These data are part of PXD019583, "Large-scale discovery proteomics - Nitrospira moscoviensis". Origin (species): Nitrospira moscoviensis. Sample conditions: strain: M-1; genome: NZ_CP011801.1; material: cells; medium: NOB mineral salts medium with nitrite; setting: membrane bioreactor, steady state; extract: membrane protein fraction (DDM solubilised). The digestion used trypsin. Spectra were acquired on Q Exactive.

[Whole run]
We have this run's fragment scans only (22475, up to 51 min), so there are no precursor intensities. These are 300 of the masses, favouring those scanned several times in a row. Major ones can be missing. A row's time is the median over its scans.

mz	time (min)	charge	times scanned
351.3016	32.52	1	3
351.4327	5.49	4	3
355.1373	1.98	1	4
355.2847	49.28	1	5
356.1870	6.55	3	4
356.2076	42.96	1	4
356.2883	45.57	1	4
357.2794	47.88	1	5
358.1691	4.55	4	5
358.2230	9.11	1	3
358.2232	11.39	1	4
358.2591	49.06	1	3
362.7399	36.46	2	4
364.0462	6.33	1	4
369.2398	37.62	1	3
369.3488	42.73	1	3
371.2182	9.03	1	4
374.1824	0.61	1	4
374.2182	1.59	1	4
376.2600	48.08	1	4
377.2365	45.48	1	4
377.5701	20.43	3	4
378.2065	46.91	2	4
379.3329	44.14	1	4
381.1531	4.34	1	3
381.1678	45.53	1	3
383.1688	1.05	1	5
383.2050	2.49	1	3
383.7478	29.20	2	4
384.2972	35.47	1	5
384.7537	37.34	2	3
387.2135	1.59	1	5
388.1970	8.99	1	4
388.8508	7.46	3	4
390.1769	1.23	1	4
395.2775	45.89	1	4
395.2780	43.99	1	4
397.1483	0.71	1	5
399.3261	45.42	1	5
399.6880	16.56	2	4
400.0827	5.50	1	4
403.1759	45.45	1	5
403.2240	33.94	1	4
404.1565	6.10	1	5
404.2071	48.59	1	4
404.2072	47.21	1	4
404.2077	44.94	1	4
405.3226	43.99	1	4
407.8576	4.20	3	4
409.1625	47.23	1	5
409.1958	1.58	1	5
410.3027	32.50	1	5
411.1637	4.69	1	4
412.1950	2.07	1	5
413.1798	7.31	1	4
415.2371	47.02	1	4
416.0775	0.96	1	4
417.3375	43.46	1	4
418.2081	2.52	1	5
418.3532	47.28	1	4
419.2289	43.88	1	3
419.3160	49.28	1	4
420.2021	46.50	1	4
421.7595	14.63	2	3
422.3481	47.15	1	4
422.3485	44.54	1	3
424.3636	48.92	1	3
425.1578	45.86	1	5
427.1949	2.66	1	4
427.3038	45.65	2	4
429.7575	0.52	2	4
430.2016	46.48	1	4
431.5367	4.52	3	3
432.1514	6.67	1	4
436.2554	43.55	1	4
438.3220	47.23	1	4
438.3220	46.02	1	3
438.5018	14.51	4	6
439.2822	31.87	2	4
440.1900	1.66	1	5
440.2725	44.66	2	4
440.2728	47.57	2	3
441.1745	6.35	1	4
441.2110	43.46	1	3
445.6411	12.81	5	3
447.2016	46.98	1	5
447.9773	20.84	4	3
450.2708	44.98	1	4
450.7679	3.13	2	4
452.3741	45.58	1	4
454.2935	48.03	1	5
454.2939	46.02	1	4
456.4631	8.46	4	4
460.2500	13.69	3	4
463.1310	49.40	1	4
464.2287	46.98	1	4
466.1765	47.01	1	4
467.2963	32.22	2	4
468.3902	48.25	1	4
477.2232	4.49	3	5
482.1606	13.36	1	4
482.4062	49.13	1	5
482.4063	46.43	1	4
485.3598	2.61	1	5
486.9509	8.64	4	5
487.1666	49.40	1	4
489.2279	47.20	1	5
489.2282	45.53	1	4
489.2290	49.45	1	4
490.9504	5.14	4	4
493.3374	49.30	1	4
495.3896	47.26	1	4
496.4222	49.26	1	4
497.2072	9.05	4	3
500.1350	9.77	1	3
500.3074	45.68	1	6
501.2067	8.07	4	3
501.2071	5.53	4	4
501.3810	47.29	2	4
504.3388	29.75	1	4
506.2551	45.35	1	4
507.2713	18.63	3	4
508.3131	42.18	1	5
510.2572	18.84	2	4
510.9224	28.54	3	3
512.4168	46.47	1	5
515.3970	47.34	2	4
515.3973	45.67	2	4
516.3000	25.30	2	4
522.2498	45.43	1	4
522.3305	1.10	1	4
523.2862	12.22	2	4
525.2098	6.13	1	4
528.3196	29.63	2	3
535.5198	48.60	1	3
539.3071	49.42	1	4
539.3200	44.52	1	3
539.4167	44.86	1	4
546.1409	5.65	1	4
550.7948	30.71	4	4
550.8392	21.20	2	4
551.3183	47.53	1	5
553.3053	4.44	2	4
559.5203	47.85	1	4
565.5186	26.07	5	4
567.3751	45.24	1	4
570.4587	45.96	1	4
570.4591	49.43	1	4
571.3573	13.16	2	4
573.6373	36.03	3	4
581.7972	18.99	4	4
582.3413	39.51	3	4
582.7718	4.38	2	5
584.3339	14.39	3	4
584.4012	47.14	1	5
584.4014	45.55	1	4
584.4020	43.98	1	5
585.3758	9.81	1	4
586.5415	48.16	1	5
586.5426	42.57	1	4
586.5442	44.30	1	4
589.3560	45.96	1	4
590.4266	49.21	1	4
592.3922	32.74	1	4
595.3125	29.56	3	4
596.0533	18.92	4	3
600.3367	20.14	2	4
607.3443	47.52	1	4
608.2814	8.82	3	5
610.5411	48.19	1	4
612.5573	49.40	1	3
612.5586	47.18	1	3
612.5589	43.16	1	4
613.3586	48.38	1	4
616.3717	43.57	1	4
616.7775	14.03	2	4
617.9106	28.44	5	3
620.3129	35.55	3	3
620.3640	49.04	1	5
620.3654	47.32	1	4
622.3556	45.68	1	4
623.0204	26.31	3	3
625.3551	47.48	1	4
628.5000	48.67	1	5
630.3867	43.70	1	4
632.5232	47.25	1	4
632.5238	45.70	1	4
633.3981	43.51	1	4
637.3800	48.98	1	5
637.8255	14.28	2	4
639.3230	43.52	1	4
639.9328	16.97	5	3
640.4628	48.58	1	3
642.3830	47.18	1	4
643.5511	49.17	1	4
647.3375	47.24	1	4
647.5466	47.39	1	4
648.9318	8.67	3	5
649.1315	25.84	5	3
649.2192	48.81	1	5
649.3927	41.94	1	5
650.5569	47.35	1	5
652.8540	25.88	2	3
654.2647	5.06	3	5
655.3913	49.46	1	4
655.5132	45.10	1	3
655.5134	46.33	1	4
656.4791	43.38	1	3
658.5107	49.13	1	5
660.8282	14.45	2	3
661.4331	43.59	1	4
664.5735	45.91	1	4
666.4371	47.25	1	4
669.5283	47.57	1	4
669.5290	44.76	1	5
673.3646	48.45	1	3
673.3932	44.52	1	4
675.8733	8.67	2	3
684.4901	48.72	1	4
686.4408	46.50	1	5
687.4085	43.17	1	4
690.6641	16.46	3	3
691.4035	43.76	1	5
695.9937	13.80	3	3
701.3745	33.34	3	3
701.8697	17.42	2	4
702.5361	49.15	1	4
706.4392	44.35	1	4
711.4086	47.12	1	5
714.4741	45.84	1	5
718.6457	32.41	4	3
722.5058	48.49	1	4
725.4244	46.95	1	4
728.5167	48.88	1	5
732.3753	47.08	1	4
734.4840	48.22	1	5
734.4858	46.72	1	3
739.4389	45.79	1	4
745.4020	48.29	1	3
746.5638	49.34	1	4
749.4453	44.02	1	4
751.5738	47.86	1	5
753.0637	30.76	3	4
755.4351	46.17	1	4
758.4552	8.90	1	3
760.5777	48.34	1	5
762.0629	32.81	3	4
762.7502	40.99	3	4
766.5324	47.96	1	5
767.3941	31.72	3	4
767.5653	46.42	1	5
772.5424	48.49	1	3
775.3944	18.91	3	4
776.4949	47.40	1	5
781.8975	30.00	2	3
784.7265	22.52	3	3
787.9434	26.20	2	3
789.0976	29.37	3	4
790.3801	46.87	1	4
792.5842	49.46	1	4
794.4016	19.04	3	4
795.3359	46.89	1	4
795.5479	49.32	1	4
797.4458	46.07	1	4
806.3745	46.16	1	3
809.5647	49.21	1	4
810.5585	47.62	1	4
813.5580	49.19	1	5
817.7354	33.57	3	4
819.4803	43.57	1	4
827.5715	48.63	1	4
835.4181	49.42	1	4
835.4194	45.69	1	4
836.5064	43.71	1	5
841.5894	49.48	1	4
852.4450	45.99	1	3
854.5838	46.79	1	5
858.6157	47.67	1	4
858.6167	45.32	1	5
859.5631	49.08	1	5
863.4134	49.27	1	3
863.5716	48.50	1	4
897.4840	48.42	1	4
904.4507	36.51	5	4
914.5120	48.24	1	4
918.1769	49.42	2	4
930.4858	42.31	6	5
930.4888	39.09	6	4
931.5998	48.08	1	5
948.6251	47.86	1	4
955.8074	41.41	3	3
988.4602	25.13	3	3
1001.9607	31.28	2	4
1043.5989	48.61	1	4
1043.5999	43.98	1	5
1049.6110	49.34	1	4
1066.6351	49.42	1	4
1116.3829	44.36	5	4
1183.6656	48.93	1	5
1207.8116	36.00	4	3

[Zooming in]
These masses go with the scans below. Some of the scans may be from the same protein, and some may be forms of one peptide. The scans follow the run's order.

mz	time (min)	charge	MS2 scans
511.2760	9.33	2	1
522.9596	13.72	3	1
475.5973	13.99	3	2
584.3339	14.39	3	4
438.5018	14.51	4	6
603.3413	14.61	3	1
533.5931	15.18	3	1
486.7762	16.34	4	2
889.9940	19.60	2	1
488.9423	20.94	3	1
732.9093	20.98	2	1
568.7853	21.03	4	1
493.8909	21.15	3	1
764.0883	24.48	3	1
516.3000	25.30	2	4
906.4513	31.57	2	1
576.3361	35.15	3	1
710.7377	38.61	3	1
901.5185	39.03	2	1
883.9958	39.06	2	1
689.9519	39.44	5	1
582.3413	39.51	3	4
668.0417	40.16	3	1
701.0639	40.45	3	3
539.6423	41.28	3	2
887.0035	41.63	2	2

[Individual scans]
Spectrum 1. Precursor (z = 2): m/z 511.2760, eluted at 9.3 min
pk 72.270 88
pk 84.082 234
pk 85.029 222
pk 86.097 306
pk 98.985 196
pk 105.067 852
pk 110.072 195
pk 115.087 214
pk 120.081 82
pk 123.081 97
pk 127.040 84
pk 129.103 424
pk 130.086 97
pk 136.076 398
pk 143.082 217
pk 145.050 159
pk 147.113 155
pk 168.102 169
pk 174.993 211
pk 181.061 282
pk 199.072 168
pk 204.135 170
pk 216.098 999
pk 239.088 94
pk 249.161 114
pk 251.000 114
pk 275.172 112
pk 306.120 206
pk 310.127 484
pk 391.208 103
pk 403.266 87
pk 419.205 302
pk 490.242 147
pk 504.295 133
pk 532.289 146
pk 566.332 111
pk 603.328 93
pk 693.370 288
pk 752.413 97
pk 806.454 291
Hits:
1. SQIAD[Dehydrated]HLAGK: high
Peak assignments: y1 (147.113), y2 (204.135), y3 (275.172), y7 (693.370), y8 (806.454), b2 (216.098), y1-18 (129.103), y1-17 (130.086), b2-17 (199.072), AD[Dehydrated]H internal (306.120), IAD[Dehydrated]H internal (419.205), imm(K-17) (84.082), imm(L/I) (86.097), imm(H) (110.072)

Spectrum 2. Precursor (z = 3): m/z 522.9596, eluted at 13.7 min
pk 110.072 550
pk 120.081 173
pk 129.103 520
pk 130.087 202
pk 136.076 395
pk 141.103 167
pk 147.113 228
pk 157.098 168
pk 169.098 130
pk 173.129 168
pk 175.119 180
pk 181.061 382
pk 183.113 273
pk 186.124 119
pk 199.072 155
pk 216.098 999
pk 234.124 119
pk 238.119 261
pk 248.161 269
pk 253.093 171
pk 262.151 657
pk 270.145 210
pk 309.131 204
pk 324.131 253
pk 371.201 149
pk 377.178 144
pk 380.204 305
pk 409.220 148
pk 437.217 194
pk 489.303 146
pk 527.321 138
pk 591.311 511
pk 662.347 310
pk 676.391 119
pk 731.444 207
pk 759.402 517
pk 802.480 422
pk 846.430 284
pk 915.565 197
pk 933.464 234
Hits:
1. SQIADHLAGK[Carbamidomethyl]AGITK: moderate
Peak assignments: y1 (147.113), y2 (248.161), y5 (489.303), y7 (731.444), y8 (802.480), y9 (915.565), y13^2 (676.391), b2 (216.098), y1-18 (129.103), y1-17 (130.087), b2-17 (199.072), ADH internal (324.131), IADH internal (437.217), imm(H) (110.072)

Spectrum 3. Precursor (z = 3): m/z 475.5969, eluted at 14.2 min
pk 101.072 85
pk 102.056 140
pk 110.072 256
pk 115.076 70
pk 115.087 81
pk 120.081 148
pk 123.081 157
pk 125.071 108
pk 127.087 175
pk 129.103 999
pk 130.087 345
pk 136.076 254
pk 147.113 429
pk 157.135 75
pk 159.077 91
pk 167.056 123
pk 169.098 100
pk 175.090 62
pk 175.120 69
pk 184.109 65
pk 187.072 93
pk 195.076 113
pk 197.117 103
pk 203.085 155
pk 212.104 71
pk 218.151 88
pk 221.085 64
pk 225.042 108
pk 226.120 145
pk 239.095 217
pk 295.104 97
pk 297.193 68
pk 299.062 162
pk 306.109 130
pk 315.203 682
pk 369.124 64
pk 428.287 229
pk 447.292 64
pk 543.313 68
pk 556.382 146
Hits:
1. NPQTGEEIKIPAK: very high
Peak assignments: y1 (147.113), y2 (218.151), y3 (315.203), y4 (428.287), y5 (556.382), y10^2 (543.313), b2 (212.104), y1-18 (129.103), y1-17 (130.087), y3-18 (297.193), b2-17 (195.076), a2 (184.109), imm(Q) (101.072), imm(E) (102.056)

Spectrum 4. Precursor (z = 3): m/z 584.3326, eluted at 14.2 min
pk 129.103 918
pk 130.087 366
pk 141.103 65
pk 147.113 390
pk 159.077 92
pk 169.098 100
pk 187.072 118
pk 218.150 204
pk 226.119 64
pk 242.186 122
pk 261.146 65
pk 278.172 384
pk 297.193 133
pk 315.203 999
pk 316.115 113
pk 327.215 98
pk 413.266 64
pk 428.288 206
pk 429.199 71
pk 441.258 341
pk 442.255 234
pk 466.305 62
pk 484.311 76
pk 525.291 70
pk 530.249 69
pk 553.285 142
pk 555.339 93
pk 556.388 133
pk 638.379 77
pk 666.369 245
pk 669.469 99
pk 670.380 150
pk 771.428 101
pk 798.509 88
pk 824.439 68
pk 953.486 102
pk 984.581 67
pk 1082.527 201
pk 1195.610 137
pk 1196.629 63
Compared with scan 3, this peptide measures about 326.21 Da heavier. The peaks in common include that scan's y1, y2, y3, y4 and y5.
Hits:
1. IGRNPQTGEEIKIPAK: very high
Peak assignments: y1 (147.113), y2 (218.150), y3 (315.203), y4 (428.288), y5 (556.388), y6 (669.469), y7 (798.509), y9 (984.581), b3 (327.215), b4 (441.258), b6 (666.369), b8 (824.439), b9 (953.486), b10 (1082.527), b11 (1195.610), y1-18 (129.103), y1-17 (130.087), y3-18 (297.193), b5-17^2 (261.146), a4 (413.266), a6 (638.379), PA-28 internal (141.103), TG internal (159.077), PA internal (169.098), GE internal (187.072), PQ internal (226.119), IK internal (242.186), GEE internal (316.115), GEEI internal (429.199), EIKI internal (484.311)

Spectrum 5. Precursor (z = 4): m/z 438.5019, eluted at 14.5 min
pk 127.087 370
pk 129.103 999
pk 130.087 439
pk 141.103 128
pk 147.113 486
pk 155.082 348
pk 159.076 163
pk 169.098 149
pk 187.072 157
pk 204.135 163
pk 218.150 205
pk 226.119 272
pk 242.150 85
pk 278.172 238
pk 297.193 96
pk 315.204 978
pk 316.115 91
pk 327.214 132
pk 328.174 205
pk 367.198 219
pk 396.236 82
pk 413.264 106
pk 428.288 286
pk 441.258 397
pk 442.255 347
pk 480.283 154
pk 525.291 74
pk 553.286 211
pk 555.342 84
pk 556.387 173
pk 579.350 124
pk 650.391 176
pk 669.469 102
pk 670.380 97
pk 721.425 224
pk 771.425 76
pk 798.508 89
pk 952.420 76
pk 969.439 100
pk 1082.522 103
Same neutral mass as scan 4, at another charge and at about the same time. Recurring here: scan 4's b10, y1, y2, y3, y4, y5, y6 and y7.
Hits:
1. IGRNPQTGEEIKIPAK: very high
Peak assignments: y1 (147.113), y2 (218.150), y3 (315.204), y4 (428.288), y5 (556.387), y6 (669.469), y7 (798.508), b3 (327.214), b4 (441.258), b10 (1082.522), y1-18 (129.103), y1-17 (130.087), y3-18 (297.193), a4 (413.264), GEE internal (316.115), GRN internal (328.174)

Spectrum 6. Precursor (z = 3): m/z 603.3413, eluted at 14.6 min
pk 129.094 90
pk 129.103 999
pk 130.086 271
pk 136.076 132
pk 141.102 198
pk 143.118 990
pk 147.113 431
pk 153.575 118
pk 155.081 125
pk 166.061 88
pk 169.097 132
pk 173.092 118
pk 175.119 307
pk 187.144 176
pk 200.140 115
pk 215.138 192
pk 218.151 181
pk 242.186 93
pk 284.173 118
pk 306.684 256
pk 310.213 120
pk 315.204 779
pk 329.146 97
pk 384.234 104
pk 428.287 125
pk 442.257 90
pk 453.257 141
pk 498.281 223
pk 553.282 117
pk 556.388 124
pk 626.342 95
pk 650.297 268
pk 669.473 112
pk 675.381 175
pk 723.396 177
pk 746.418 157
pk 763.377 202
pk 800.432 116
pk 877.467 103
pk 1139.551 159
Relative to scan 5, this peptide measures about 57.02 Da heavier. Recurring here: scan 5's y1, y2, y3, y4, y5 and y6. Moved by the same mass: that scan's b3 to 384.234, b4 to 498.281, b10 to 1139.551.
Hits:
1. [Carbamidomethyl]-IGRNPQTGEEIKIPAK: moderate
Peak assignments: y1 (147.113), y2 (218.151), y3 (315.204), y4 (428.287), y5 (556.388), y6 (669.473), b3 (384.234), b4 (498.281), b6 (723.396), b10 (1139.551), y1-18 (129.103), y1-17 (130.086), a1 (143.118), a2 (200.140), PA-28 internal (141.102), PA internal (169.097), IK internal (242.186)

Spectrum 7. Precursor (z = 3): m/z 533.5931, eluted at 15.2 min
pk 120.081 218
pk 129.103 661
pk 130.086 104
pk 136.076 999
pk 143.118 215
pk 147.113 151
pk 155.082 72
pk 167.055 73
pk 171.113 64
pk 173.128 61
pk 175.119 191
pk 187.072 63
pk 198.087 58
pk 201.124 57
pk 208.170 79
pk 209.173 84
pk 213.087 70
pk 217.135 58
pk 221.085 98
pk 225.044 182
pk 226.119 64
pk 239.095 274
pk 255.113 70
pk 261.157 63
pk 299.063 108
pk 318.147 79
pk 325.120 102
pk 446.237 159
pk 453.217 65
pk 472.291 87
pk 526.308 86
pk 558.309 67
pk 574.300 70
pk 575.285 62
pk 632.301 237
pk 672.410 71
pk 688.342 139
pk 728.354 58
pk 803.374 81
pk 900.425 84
Hits:
1. NPFKPGYYGEANNK: high
Peak assignments: y1 (147.113), y2 (261.157), y4 (446.237), y5 (575.285), y6 (632.301), y1-18 (129.103), y1-17 (130.086), PGY internal (318.147), imm(F) (120.081), imm(Y) (136.076)

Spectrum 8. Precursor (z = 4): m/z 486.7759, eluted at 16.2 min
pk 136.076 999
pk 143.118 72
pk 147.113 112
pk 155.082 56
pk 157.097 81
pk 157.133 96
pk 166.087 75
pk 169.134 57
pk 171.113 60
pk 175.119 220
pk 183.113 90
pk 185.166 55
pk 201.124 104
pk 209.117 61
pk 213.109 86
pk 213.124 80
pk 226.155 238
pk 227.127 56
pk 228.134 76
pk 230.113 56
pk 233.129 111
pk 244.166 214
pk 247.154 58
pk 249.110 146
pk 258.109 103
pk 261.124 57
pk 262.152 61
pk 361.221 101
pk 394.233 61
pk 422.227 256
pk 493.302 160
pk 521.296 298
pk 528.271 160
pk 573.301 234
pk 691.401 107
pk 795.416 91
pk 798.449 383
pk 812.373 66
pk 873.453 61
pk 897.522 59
Hits:
1. RHGAVLGVQEVPKPDVSR: very high
Peak assignments: y1 (175.119), y2 (262.152), y3 (361.221), y5 (573.301), y7 (798.449), y8 (897.522), b4 (422.227), b5 (521.296), b7 (691.401), y4-17^2 (230.113), a4 (394.233), a5 (493.302), GAV internal (228.134)

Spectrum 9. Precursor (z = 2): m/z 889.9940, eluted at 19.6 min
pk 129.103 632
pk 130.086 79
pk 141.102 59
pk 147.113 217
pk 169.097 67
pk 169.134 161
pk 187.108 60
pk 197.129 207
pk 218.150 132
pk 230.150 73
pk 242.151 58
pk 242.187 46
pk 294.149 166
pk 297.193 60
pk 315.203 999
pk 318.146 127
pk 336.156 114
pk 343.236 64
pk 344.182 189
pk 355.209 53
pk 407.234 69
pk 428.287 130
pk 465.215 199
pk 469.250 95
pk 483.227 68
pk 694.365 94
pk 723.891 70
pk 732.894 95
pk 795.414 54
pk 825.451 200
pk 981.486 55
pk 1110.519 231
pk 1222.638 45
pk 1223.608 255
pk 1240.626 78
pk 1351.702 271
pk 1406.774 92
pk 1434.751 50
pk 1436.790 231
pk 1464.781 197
Against scan 5, the neutral mass is about 27.99 Da heavier. The peaks in common include that scan's y1, y2, y3 and y4. Shifted by that mass: scan 5's b3 to 355.209, b4 to 469.250, b10 to 1110.519.
Hits:
1. [Formyl]-IGRNPQTGEEIKIPAK: moderate
Peak assignments: y1 (147.113), y2 (218.150), y3 (315.203), y4 (428.287), b3 (355.209), b4 (469.250), b6 (694.365), b7 (795.414), b9 (981.486), b10 (1110.519), b11 (1223.608), b12 (1351.702), b13 (1464.781), b13^2 (732.894), y1-18 (129.103), y1-17 (130.086), y3-18 (297.193), y13-18 (1406.774), b13-18^2 (723.891), a13 (1436.790), PA-28 internal (141.102), PA internal (169.097), IK internal (242.187)

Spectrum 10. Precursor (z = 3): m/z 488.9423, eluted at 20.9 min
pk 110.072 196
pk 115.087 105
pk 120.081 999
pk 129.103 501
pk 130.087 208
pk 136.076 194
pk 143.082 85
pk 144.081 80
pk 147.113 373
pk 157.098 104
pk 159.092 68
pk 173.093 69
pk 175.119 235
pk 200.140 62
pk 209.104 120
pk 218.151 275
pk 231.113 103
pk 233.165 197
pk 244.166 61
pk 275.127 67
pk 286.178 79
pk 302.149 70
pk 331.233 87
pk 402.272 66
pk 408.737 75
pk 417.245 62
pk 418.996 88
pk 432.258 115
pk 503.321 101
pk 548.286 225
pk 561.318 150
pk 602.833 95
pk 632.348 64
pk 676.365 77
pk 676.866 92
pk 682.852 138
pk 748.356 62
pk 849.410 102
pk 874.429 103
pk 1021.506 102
Hits:
1. IFSREDTITALAK: very high
Peak assignments: y1 (147.113), y2 (218.151), y3 (331.233), y4 (402.272), y5 (503.321), y11^2 (602.833), y12^2 (676.365), b6 (748.356), b7 (849.410), y1-18 (129.103), y1-17 (130.087), y2-18 (200.140), a2 (233.165), TA internal (173.093), ITA internal (286.178), imm(F) (120.081), y12^2 isotope (676.866)

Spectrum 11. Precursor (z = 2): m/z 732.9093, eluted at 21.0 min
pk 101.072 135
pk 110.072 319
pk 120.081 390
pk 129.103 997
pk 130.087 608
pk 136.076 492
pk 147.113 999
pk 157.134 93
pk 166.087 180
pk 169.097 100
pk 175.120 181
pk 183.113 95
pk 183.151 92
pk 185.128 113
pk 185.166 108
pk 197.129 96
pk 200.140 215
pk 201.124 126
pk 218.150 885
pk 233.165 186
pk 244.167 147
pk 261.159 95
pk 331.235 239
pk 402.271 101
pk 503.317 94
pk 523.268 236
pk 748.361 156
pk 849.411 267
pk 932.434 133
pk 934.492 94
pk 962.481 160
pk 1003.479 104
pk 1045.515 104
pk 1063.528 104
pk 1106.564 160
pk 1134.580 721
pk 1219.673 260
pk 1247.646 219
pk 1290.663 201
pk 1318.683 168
The same neutral mass as scan 10, in a different charge state and at about the same time. The peaks in common include that scan's b6, b7, y1, y2, y3, y4 and y5.
Hits:
1. IFSREDTITALAK: very high
Peak assignments: y1 (147.113), y2 (218.150), y3 (331.235), y4 (402.271), y5 (503.317), b2 (261.159), b6 (748.361), b7 (849.411), b8 (962.481), b9 (1063.528), b10 (1134.580), b11 (1247.646), b12 (1318.683), y1-18 (129.103), y1-17 (130.087), y2-18 (200.140), y2-17 (201.124), b9-18 (1045.515), b9-18^2 (523.268), a2 (233.165), a8 (934.492), a11 (1219.673), AL-28 internal (157.134), AL internal (185.128), imm(F) (120.081)

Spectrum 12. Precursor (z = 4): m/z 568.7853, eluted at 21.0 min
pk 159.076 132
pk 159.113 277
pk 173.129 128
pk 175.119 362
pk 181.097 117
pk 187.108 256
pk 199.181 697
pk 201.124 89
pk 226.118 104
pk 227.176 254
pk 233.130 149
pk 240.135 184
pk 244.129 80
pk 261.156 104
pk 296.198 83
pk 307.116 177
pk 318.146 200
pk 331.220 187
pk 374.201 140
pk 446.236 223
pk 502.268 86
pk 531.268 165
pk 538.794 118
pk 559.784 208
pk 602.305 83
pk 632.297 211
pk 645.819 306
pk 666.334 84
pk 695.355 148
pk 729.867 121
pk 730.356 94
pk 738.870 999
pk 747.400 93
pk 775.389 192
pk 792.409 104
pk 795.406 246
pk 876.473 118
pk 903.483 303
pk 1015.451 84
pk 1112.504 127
Against scan 7, this peptide measures about 673.35 Da heavier. The peaks in common include scan 7's y2, y4 and y6.
Hits:
1. GSLPYRNPFKPGYYGEANNK: high
Peak assignments: y2 (261.156), y4 (446.236), y6 (632.297), y9 (1015.451), y10 (1112.504), y2-17 (244.129), b3-18 (240.135)

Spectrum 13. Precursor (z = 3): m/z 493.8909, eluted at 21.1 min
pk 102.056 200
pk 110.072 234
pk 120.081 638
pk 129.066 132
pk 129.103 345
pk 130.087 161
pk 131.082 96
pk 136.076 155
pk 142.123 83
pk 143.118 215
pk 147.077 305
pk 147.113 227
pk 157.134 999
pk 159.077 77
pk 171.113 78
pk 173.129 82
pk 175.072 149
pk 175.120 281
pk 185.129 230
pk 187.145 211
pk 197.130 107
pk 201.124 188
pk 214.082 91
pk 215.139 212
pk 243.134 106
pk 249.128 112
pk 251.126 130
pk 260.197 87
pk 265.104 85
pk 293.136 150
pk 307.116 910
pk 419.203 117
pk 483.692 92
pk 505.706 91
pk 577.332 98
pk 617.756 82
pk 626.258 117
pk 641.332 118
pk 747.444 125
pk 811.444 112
Hits: unidentified

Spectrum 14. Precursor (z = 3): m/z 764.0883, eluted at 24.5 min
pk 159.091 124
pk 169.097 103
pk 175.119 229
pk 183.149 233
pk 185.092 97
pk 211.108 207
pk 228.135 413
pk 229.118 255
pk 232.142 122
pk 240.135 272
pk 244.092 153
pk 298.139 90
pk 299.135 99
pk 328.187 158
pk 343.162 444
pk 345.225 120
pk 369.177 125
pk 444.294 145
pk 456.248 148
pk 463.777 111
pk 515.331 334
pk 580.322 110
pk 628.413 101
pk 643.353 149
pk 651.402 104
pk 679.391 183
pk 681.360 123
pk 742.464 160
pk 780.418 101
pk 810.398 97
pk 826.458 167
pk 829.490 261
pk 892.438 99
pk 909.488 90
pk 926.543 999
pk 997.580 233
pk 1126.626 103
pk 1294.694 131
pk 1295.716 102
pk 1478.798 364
Hits:
1. VQDLVEKPSPAEAPSNLAVIGR: very high
Peak assignments: y1 (175.119), y2 (232.142), y3 (345.225), y4 (444.294), y5 (515.331), y6 (628.413), y7 (742.464), y8 (829.490), y9 (926.543), y9^2 (463.777), y10 (997.580), y11 (1126.626), y15 (1478.798), b2 (228.135), b3 (343.162), b4 (456.248), b2-17 (211.108), PA internal (169.097), PS internal (185.092), DL internal (229.118), QD internal (244.092), PAE internal (298.139), PSN internal (299.135), DLV internal (328.187), PAEA internal (369.177)

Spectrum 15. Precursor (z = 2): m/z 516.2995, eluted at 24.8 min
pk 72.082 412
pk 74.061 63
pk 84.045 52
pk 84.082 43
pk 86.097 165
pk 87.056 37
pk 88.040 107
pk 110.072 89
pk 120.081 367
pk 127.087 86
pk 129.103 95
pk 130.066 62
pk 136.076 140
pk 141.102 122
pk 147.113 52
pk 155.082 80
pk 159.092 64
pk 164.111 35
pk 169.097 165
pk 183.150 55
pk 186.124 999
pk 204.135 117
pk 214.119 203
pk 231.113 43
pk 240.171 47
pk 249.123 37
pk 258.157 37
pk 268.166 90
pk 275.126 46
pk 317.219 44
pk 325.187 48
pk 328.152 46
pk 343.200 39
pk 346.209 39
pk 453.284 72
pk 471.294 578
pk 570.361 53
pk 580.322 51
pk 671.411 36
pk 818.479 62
Hits:
1. NVFTVPGIGK: very high
Peak assignments: y1 (147.113), y2 (204.135), y3 (317.219), y5 (471.294), y6 (570.361), y7 (671.411), y8 (818.479), b2 (214.119), y1-18 (129.103), a1 (87.056), a2 (186.124), PG-28 internal (127.087), PG internal (155.082), FT-18 internal (231.113), FT internal (249.123), PGI internal (268.166), PGIG internal (325.187), imm(V) (72.082), imm(T) (74.061), imm(K-17) (84.082), imm(L/I) (86.097), imm(F) (120.081)

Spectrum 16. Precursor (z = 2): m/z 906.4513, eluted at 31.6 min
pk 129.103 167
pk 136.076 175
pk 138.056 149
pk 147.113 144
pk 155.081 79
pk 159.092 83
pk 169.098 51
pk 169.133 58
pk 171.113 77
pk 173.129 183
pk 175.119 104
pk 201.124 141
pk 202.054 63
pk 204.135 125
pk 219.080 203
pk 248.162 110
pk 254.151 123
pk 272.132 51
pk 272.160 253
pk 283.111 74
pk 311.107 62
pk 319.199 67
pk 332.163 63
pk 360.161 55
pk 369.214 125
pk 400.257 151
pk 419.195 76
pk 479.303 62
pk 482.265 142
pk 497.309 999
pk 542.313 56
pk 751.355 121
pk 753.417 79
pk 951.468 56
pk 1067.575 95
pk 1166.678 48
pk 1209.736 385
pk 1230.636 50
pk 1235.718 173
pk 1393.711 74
Hits:
1. SLAM[Oxidation]YYSNLGTIYATK: very high
Peak assignments: y1 (147.113), y2 (248.162), y3 (319.199), y4 (482.265), y7 (753.417), y10 (1067.575), y11 (1230.636), y12 (1393.711), b2 (201.124), b3 (272.160), b4 (419.195), y1-18 (129.103), b3-18 (254.151), a2 (173.129), LAM[Oxidation] internal (332.163), imm(Y) (136.076)

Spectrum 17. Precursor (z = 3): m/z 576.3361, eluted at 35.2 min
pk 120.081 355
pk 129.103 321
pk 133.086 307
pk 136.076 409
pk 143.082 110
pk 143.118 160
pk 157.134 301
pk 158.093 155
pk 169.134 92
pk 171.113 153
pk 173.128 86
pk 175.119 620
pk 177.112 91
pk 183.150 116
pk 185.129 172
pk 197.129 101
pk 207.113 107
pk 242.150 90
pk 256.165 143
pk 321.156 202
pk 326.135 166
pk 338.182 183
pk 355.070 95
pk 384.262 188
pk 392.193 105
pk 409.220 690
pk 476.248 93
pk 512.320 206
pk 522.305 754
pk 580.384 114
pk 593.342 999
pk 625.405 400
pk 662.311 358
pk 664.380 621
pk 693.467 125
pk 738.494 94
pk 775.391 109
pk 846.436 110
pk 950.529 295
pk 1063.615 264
Hits:
1. KGVVQILD[Dehydrated]DLAALAYR: low
2. KGVVQILDD[Dehydrated]LAALAYR: low
The doubt is over which residue is modified.
Peak assignments, assuming the first: y1 (175.119), y2 (338.182), y3 (409.220), y4 (522.305), y5 (593.342), y6 (664.380), b4 (384.262), b5 (512.320), b6 (625.405), b7 (738.494), b9 (950.529), b10 (1063.615), y1-17 (158.093), y2-17 (321.156), y3-17 (392.193), AA internal (143.082), LA-28 internal (157.134), LA internal (185.129), QI internal (242.150), GVV internal (256.165), LD[Dehydrated]D internal (326.135), imm(Y) (136.076)

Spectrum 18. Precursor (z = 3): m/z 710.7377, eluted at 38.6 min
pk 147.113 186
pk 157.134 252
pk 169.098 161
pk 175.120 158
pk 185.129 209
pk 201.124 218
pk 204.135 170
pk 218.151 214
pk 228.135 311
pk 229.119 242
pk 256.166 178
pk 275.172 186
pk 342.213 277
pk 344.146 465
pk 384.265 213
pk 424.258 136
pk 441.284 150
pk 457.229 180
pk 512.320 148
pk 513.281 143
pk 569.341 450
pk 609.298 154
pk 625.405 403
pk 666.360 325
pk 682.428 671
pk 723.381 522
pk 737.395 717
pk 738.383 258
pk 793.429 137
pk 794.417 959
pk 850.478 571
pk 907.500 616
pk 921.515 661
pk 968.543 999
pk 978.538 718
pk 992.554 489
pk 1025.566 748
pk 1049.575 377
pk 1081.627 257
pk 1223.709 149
Hits:
1. [Carbamidomethyl]-KGVVQILDDLAALAYREAK: low
2. K[Carbamidomethyl]GVVQILDDLAALAYREAK: very low
The doubt is over which residue is modified.
Peak assignments, assuming the first: y1 (147.113), y2 (218.151), y5 (666.360), y6 (737.395), y7 (850.478), y8 (921.515), y9 (992.554), b3 (342.213), b4 (441.284), b5 (569.341), b6 (682.428), b9 (1025.566), b9^2 (513.281), y2-17 (201.124), b4-17 (424.258), LA-28 internal (157.134), LA internal (185.129), VQ internal (228.135), LD internal (229.119), GVV internal (256.166), LDD internal (344.146), ILDD internal (457.229)

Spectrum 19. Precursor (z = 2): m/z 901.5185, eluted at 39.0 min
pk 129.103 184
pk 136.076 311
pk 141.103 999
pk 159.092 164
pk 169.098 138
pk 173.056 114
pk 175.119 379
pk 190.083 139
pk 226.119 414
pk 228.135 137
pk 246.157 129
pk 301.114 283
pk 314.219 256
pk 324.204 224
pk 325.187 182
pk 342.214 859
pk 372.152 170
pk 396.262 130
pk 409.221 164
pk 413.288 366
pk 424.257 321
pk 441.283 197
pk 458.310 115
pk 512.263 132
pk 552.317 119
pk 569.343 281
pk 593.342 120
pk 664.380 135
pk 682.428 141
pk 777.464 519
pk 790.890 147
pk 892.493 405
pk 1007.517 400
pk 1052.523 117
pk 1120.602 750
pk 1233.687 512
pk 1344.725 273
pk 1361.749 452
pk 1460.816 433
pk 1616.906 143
Hits:
1. [Carbamidomethyl]-KGVVQILDDLAALAYR: moderate
2. K[Carbamidomethyl]GVVQILDDLAALAYR: very low
The doubt is over which residue is modified.
Peak assignments, assuming the first: y1 (175.119), y3 (409.221), y5 (593.342), y6 (664.380), y7 (777.464), y8 (892.493), y9 (1007.517), y10 (1120.602), y11 (1233.687), y12 (1361.749), y13 (1460.816), y15 (1616.906), b3 (342.214), b4 (441.283), b5 (569.343), b6 (682.428), y12-17 (1344.725), b2-17 (226.119), b3-18 (324.204), b3-17 (325.187), b4-17 (424.257), b5-17 (552.317), a3 (314.219), a4 (413.288), VQ internal (228.135), imm(Y) (136.076)

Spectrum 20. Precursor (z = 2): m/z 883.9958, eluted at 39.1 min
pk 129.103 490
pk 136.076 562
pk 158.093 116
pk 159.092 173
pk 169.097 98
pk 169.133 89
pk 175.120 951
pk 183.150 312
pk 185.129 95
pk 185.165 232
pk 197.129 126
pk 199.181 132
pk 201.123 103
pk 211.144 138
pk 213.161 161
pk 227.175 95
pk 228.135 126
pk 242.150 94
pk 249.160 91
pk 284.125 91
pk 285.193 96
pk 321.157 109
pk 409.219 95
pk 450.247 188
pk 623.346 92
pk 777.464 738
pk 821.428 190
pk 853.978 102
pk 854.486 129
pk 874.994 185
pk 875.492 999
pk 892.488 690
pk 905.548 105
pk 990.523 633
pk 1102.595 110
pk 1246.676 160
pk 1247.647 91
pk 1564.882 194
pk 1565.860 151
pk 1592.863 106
Hits:
1. KGVVQILDDLAALAYR plus a sodium ion in place of a proton (+21.982 Da), site not determined: low
Peak assignments: y1 (175.120), y3 (409.219), y7 (777.464), y8 (892.488), b3 (285.193), b8 (875.492), b9 (990.523), b12^2 (623.346), b15 (1592.863), y1-17 (158.093), y2-17 (321.157), b2-17 (169.097), parent-18^2 (874.994), LA internal (185.129), IL-28 internal (199.181), IL internal (227.175), VQ internal (228.135), QI internal (242.150), imm(Y) (136.076)

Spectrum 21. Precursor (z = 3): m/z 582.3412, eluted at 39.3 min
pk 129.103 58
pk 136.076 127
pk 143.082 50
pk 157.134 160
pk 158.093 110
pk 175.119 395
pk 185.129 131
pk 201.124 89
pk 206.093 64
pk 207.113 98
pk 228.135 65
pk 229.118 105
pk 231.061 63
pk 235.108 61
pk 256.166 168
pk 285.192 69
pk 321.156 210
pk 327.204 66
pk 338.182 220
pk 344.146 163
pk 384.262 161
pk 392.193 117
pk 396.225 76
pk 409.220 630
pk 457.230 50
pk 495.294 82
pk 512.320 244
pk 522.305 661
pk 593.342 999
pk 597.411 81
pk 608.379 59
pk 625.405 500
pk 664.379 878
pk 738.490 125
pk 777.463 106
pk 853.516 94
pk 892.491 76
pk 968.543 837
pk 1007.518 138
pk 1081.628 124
Hits:
1. KGVVQILDDLAALAYR: very high
Peak assignments: y1 (175.119), y2 (338.182), y3 (409.220), y4 (522.305), y5 (593.342), y6 (664.379), y7 (777.463), y8 (892.491), y9 (1007.518), b3 (285.192), b4 (384.262), b5 (512.320), b6 (625.405), b7 (738.490), b8 (853.516), b9 (968.543), b10 (1081.628), y1-17 (158.093), y2-17 (321.156), y3-17 (392.193), b5-17 (495.294), b6-17 (608.379), a6 (597.411), AA internal (143.082), LA-28 internal (157.134), LA internal (185.129), LD-28 internal (201.124), AY-28 internal (207.113), VQ internal (228.135), LD internal (229.118), DD internal (231.061), AY internal (235.108), GVV internal (256.166), VVQ internal (327.204), LDD internal (344.146), ILDD internal (457.230), imm(Y) (136.076)

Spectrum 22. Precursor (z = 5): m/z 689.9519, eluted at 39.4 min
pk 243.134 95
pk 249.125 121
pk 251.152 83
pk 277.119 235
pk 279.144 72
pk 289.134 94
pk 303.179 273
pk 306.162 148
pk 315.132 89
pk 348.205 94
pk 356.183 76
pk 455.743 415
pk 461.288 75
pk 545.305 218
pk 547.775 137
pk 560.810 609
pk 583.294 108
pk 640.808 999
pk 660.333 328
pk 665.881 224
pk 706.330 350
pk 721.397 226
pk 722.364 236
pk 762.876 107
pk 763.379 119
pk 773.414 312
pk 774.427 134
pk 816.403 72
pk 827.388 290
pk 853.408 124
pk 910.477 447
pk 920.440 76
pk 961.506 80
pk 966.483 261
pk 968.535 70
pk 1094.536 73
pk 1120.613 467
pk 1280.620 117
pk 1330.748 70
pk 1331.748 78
Hits:
1. AEDRLHMIQADMLEWFEPLPIHIDLEQR: very high
Peak assignments: y2 (303.179), y4 (545.305), y5 (660.333), y6 (773.414), y7 (910.477), y7^2 (455.743), y9 (1120.613), y9^2 (560.810), y11 (1330.748), y11^2 (665.881), y15^2 (961.506), b6 (722.364), b7 (853.408), b8 (966.483), b9 (1094.536), b9^2 (547.775), b10^2 (583.294), b11 (1280.620), b11^2 (640.808), b12^2 (706.330), b13^2 (762.876), b14^2 (827.388), b15^2 (920.440), y12-18^2 (721.397), LE internal (243.134), FE-28 internal (249.125), LH internal (251.152), FE internal (277.119), QAD internal (315.132), PIH internal (348.205), LPIH internal (461.288), b13^2 isotope (763.379), y11 isotope (1331.748)

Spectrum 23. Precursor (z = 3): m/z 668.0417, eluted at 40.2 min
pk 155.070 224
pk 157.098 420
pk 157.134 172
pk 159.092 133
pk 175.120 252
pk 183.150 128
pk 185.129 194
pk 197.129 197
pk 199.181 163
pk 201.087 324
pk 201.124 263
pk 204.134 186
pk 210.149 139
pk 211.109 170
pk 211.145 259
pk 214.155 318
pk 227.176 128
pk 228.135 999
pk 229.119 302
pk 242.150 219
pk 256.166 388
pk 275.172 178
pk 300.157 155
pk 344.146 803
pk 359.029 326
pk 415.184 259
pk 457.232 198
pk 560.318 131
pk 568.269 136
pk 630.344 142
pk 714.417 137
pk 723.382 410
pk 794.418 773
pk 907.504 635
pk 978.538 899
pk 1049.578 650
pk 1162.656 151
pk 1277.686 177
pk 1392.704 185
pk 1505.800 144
Hits: no peptide assigned

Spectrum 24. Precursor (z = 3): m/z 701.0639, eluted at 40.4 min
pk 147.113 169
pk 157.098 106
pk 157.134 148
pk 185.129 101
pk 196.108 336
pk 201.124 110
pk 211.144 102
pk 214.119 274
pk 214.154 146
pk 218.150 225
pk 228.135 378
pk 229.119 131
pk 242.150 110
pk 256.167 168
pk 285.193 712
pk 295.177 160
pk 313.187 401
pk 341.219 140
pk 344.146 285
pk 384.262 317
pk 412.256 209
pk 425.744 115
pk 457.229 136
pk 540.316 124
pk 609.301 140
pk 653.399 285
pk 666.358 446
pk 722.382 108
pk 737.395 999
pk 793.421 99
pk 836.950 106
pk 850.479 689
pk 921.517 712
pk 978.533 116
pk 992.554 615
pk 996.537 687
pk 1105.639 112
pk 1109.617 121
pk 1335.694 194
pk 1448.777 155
Hits:
1. [Formyl]-KGVVQILDDLAALAYREAK: high
Peak assignments: y1 (147.113), y2 (218.150), y5 (666.358), y6 (737.395), y7 (850.479), y7^2 (425.744), y8 (921.517), y9 (992.554), y10 (1105.639), y12 (1335.694), y13 (1448.777), b1 (157.098), b2 (214.119), b3 (313.187), b4 (412.256), b5 (540.316), b6 (653.399), b9 (996.537), b10 (1109.617), y2-17 (201.124), y15-17^2 (836.950), b2-18 (196.108), b3-18 (295.177), b9-18 (978.533), a3 (285.193), a4 (384.262), LA-28 internal (157.134), LA internal (185.129), QI-28 internal (214.154), VQ internal (228.135), LD internal (229.119), QI internal (242.150), GVV internal (256.167), VQI internal (341.219), LDD internal (344.146), ILDD internal (457.229)

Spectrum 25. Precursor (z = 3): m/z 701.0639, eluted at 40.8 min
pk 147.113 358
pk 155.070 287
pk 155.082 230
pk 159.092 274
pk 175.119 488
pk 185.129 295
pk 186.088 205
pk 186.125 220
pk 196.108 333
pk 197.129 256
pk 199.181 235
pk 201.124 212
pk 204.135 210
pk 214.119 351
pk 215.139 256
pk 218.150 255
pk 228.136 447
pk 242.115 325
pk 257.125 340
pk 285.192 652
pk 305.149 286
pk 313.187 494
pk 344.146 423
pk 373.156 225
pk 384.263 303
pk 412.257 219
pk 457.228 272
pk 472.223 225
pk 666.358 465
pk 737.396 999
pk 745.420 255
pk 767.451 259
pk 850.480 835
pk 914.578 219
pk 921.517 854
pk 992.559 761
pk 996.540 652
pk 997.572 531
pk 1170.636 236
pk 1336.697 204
Same precursor as scan 24 and at about the same time. Recurring here: scan 24's b9, y1, y2, y5, y6, y7, y8 and y9.
Hits:
1. [Formyl]-KGVVQILDDLAALAYREAK: high
Peak assignments: y1 (147.113), y2 (218.150), y5 (666.358), y6 (737.396), y7 (850.480), y8 (921.517), y9 (992.559), b2 (214.119), b3 (313.187), b4 (412.257), b9 (996.540), y2-17 (201.124), b2-18 (196.108), a2 (186.125), a3 (285.192), a4 (384.263), LA internal (185.129), VQ internal (228.136), LDD internal (344.146), ILDD internal (457.228)

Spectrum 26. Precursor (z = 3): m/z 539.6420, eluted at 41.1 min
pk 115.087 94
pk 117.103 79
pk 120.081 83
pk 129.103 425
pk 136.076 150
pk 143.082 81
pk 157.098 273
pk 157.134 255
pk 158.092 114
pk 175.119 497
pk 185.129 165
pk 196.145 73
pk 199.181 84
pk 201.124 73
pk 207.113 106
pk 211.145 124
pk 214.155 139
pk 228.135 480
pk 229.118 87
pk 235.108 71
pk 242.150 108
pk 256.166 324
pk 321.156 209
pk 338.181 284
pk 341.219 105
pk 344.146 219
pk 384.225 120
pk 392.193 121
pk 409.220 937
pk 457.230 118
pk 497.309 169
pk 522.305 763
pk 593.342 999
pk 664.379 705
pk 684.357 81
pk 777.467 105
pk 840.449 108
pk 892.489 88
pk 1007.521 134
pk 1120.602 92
Compared with scan 21, this peptide measures about 128.10 Da lighter. Recurring here: that scan's y2, y3, y4, y5, y6, y7, y8 and y9. Moved by the same mass: scan 21's b3 to 157.098 (b2 here), b4 to 256.166 (b3 here), b5 to 384.225 (b4 here), b6 to 497.309 (b5 here), b9 to 840.449 (b8 here).
Hits:
1. GVVQILDDLAALAYR: very high
Peak assignments: y1 (175.119), y2 (338.181), y3 (409.220), y4 (522.305), y5 (593.342), y6 (664.379), y7 (777.467), y8 (892.489), y9 (1007.521), y10 (1120.602), b2 (157.098), b3 (256.166), b4 (384.225), b5 (497.309), b8 (840.449), y1-17 (158.092), y2-17 (321.156), y3-17 (392.193), a2 (129.103), AA-28 internal (115.087), AA internal (143.082), LA-28 internal (157.134), LA internal (185.129), LD-28 internal (201.124), AY-28 internal (207.113), QI-28 internal (214.155), VQ internal (228.135), LD internal (229.118), AY internal (235.108), QI internal (242.150), VQI internal (341.219), LDD internal (344.146), ILDD internal (457.230), imm(Y) (136.076)

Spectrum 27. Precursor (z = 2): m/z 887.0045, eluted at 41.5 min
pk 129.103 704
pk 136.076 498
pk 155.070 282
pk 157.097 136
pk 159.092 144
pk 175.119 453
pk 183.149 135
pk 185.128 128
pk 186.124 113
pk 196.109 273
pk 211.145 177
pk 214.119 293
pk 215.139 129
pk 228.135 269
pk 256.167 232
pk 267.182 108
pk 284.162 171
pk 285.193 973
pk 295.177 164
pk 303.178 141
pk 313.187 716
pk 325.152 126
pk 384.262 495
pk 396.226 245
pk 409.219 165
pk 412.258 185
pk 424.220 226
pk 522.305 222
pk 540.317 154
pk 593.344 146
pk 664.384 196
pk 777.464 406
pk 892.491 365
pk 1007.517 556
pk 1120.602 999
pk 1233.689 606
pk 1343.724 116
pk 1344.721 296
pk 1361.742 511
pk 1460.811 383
Relative to scan 21, the neutral mass is about 27.99 Da heavier. Shared peaks include scan 21's y1, y3, y4, y5, y6, y7, y8 and y9. Shifted by that mass: that scan's b3 to 313.187, b4 to 412.258, b5 to 540.317.
Hits:
1. [Formyl]-KGVVQILDDLAALAYR: high
Peak assignments: y1 (175.119), y3 (409.219), y4 (522.305), y5 (593.344), y6 (664.384), y7 (777.464), y8 (892.491), y9 (1007.517), y10 (1120.602), y11 (1233.689), y12 (1361.742), y13 (1460.811), b1 (157.097), b2 (214.119), b3 (313.187), b4 (412.258), b5 (540.317), y12-18 (1343.724), y12-17 (1344.721), b2-18 (196.109), b3-18 (295.177), a1 (129.103), a2 (186.124), a3 (285.193), a4 (384.262), LA internal (185.128), VQ internal (228.135), GVV internal (256.167), imm(Y) (136.076)

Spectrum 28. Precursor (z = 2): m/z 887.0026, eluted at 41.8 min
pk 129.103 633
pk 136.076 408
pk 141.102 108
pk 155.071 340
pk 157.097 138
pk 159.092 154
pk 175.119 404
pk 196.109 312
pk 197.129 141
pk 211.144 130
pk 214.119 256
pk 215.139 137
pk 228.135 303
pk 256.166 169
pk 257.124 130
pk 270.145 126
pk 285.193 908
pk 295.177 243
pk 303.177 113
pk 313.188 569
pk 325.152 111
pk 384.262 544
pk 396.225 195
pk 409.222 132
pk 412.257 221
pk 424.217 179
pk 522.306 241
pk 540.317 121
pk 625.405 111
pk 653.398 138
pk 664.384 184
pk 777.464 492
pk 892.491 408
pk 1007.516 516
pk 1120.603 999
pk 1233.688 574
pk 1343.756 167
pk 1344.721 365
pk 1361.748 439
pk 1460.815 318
The same precursor as scan 27 and at about the same time. The peaks in common include scan 27's y6, y7, y8, y9, y10, y11, y12 and y13.
Hits:
1. [Formyl]-KGVVQILDDLAALAYR: moderate
Peak assignments: y1 (175.119), y3 (409.222), y4 (522.306), y6 (664.384), y7 (777.464), y8 (892.491), y9 (1007.516), y10 (1120.603), y11 (1233.688), y12 (1361.748), y13 (1460.815), b1 (157.097), b2 (214.119), b3 (313.188), b4 (412.257), b5 (540.317), b6 (653.398), y12-17 (1344.721), b2-18 (196.109), b3-18 (295.177), a1 (129.103), a3 (285.193), a4 (384.262), a6 (625.405), VQ internal (228.135), GVV internal (256.166), imm(Y) (136.076)

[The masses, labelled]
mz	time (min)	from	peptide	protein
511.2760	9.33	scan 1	SQIAD[Dehydrated]HLAGK	hupB
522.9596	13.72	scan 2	SQIADHLAGK[Carbamidomethyl]AGITK (uncertain)	hupB, if the peptide is right
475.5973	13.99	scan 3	NPQTGEEIKIPAK	hupB
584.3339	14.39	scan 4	IGRNPQTGEEIKIPAK	hupB
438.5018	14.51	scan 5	IGRNPQTGEEIKIPAK	hupB
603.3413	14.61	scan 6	[Carbamidomethyl]-IGRNPQTGEEIKIPAK (uncertain)	hupB, if the peptide is right
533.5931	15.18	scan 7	NPFKPGYYGEANNK	Putative Tn7-like transposition protein C (A0A0K2G6J0)
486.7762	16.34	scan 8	RHGAVLGVQEVPKPDVSR	galU
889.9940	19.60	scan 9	[Formyl]-IGRNPQTGEEIKIPAK (uncertain)	hupB, if the peptide is right
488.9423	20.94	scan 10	IFSREDTITALAK	Putative Tn7-like transposition protein C (A0A0K2G6J0)
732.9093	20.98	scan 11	IFSREDTITALAK	Putative Tn7-like transposition protein C (A0A0K2G6J0)
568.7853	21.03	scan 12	GSLPYRNPFKPGYYGEANNK	Putative Tn7-like transposition protein C (A0A0K2G6J0)
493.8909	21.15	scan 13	not assigned	-
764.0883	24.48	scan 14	VQDLVEKPSPAEAPSNLAVIGR	galU
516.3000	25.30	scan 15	NVFTVPGIGK	hupB
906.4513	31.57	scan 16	SLAM[Oxidation]YYSNLGTIYATK	Uncharacterized protein (A0A0K2GHC3)
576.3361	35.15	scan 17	KGVVQILD[Dehydrated]DLAALAYR (site uncertain)	hupB
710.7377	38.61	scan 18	[Carbamidomethyl]-KGVVQILDDLAALAYREAK (only a guess)	hupB, if the peptide is right
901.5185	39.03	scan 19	[Carbamidomethyl]-KGVVQILDDLAALAYR (uncertain)	hupB, if the peptide is right
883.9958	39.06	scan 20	KGVVQILDDLAALAYR and a sodium ion in place of a proton (+21.982 Da), position not fixed by the fragments (only a guess)	hupB, if the peptide is right
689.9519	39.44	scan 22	AEDRLHMIQADMLEWFEPLPIHIDLEQR	Putative Tn7-like transposition protein C (A0A0K2G6J0)
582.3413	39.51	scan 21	KGVVQILDDLAALAYR	hupB
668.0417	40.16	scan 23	not assigned	-
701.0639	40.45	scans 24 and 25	[Formyl]-KGVVQILDDLAALAYREAK	hupB
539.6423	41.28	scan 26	GVVQILDDLAALAYR	hupB
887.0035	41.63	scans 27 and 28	[Formyl]-KGVVQILDDLAALAYR	hupB

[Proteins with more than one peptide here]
- Scans 1, 3, 4, 5, 15, 17, 21, 24, 25, 26 and 27: 7 peptides of Viral histone-like protein (hupB, A0A0K2GIF8). These scans cover residues 8-17, 23-51 and 61-76 of its 96 residues. Scans 2, 6, 9, 18, 19, 20 and 28 may belong here too.
- Scans 7, 10, 11, 12 and 22: 4 peptides of Putative Tn7-like transposition protein C (NITMOv2_0118, A0A0K2G6J0). These scans cover residues 41-53, 66-93 and 100-119 of its 530 residues.
- Scans 8 and 14: 2 peptides of UTP--glucose-1-phosphate uridylyltransferase (galU, A0A0K2GG59). These scans cover residues 153-170 and 186-207 of its 297 residues.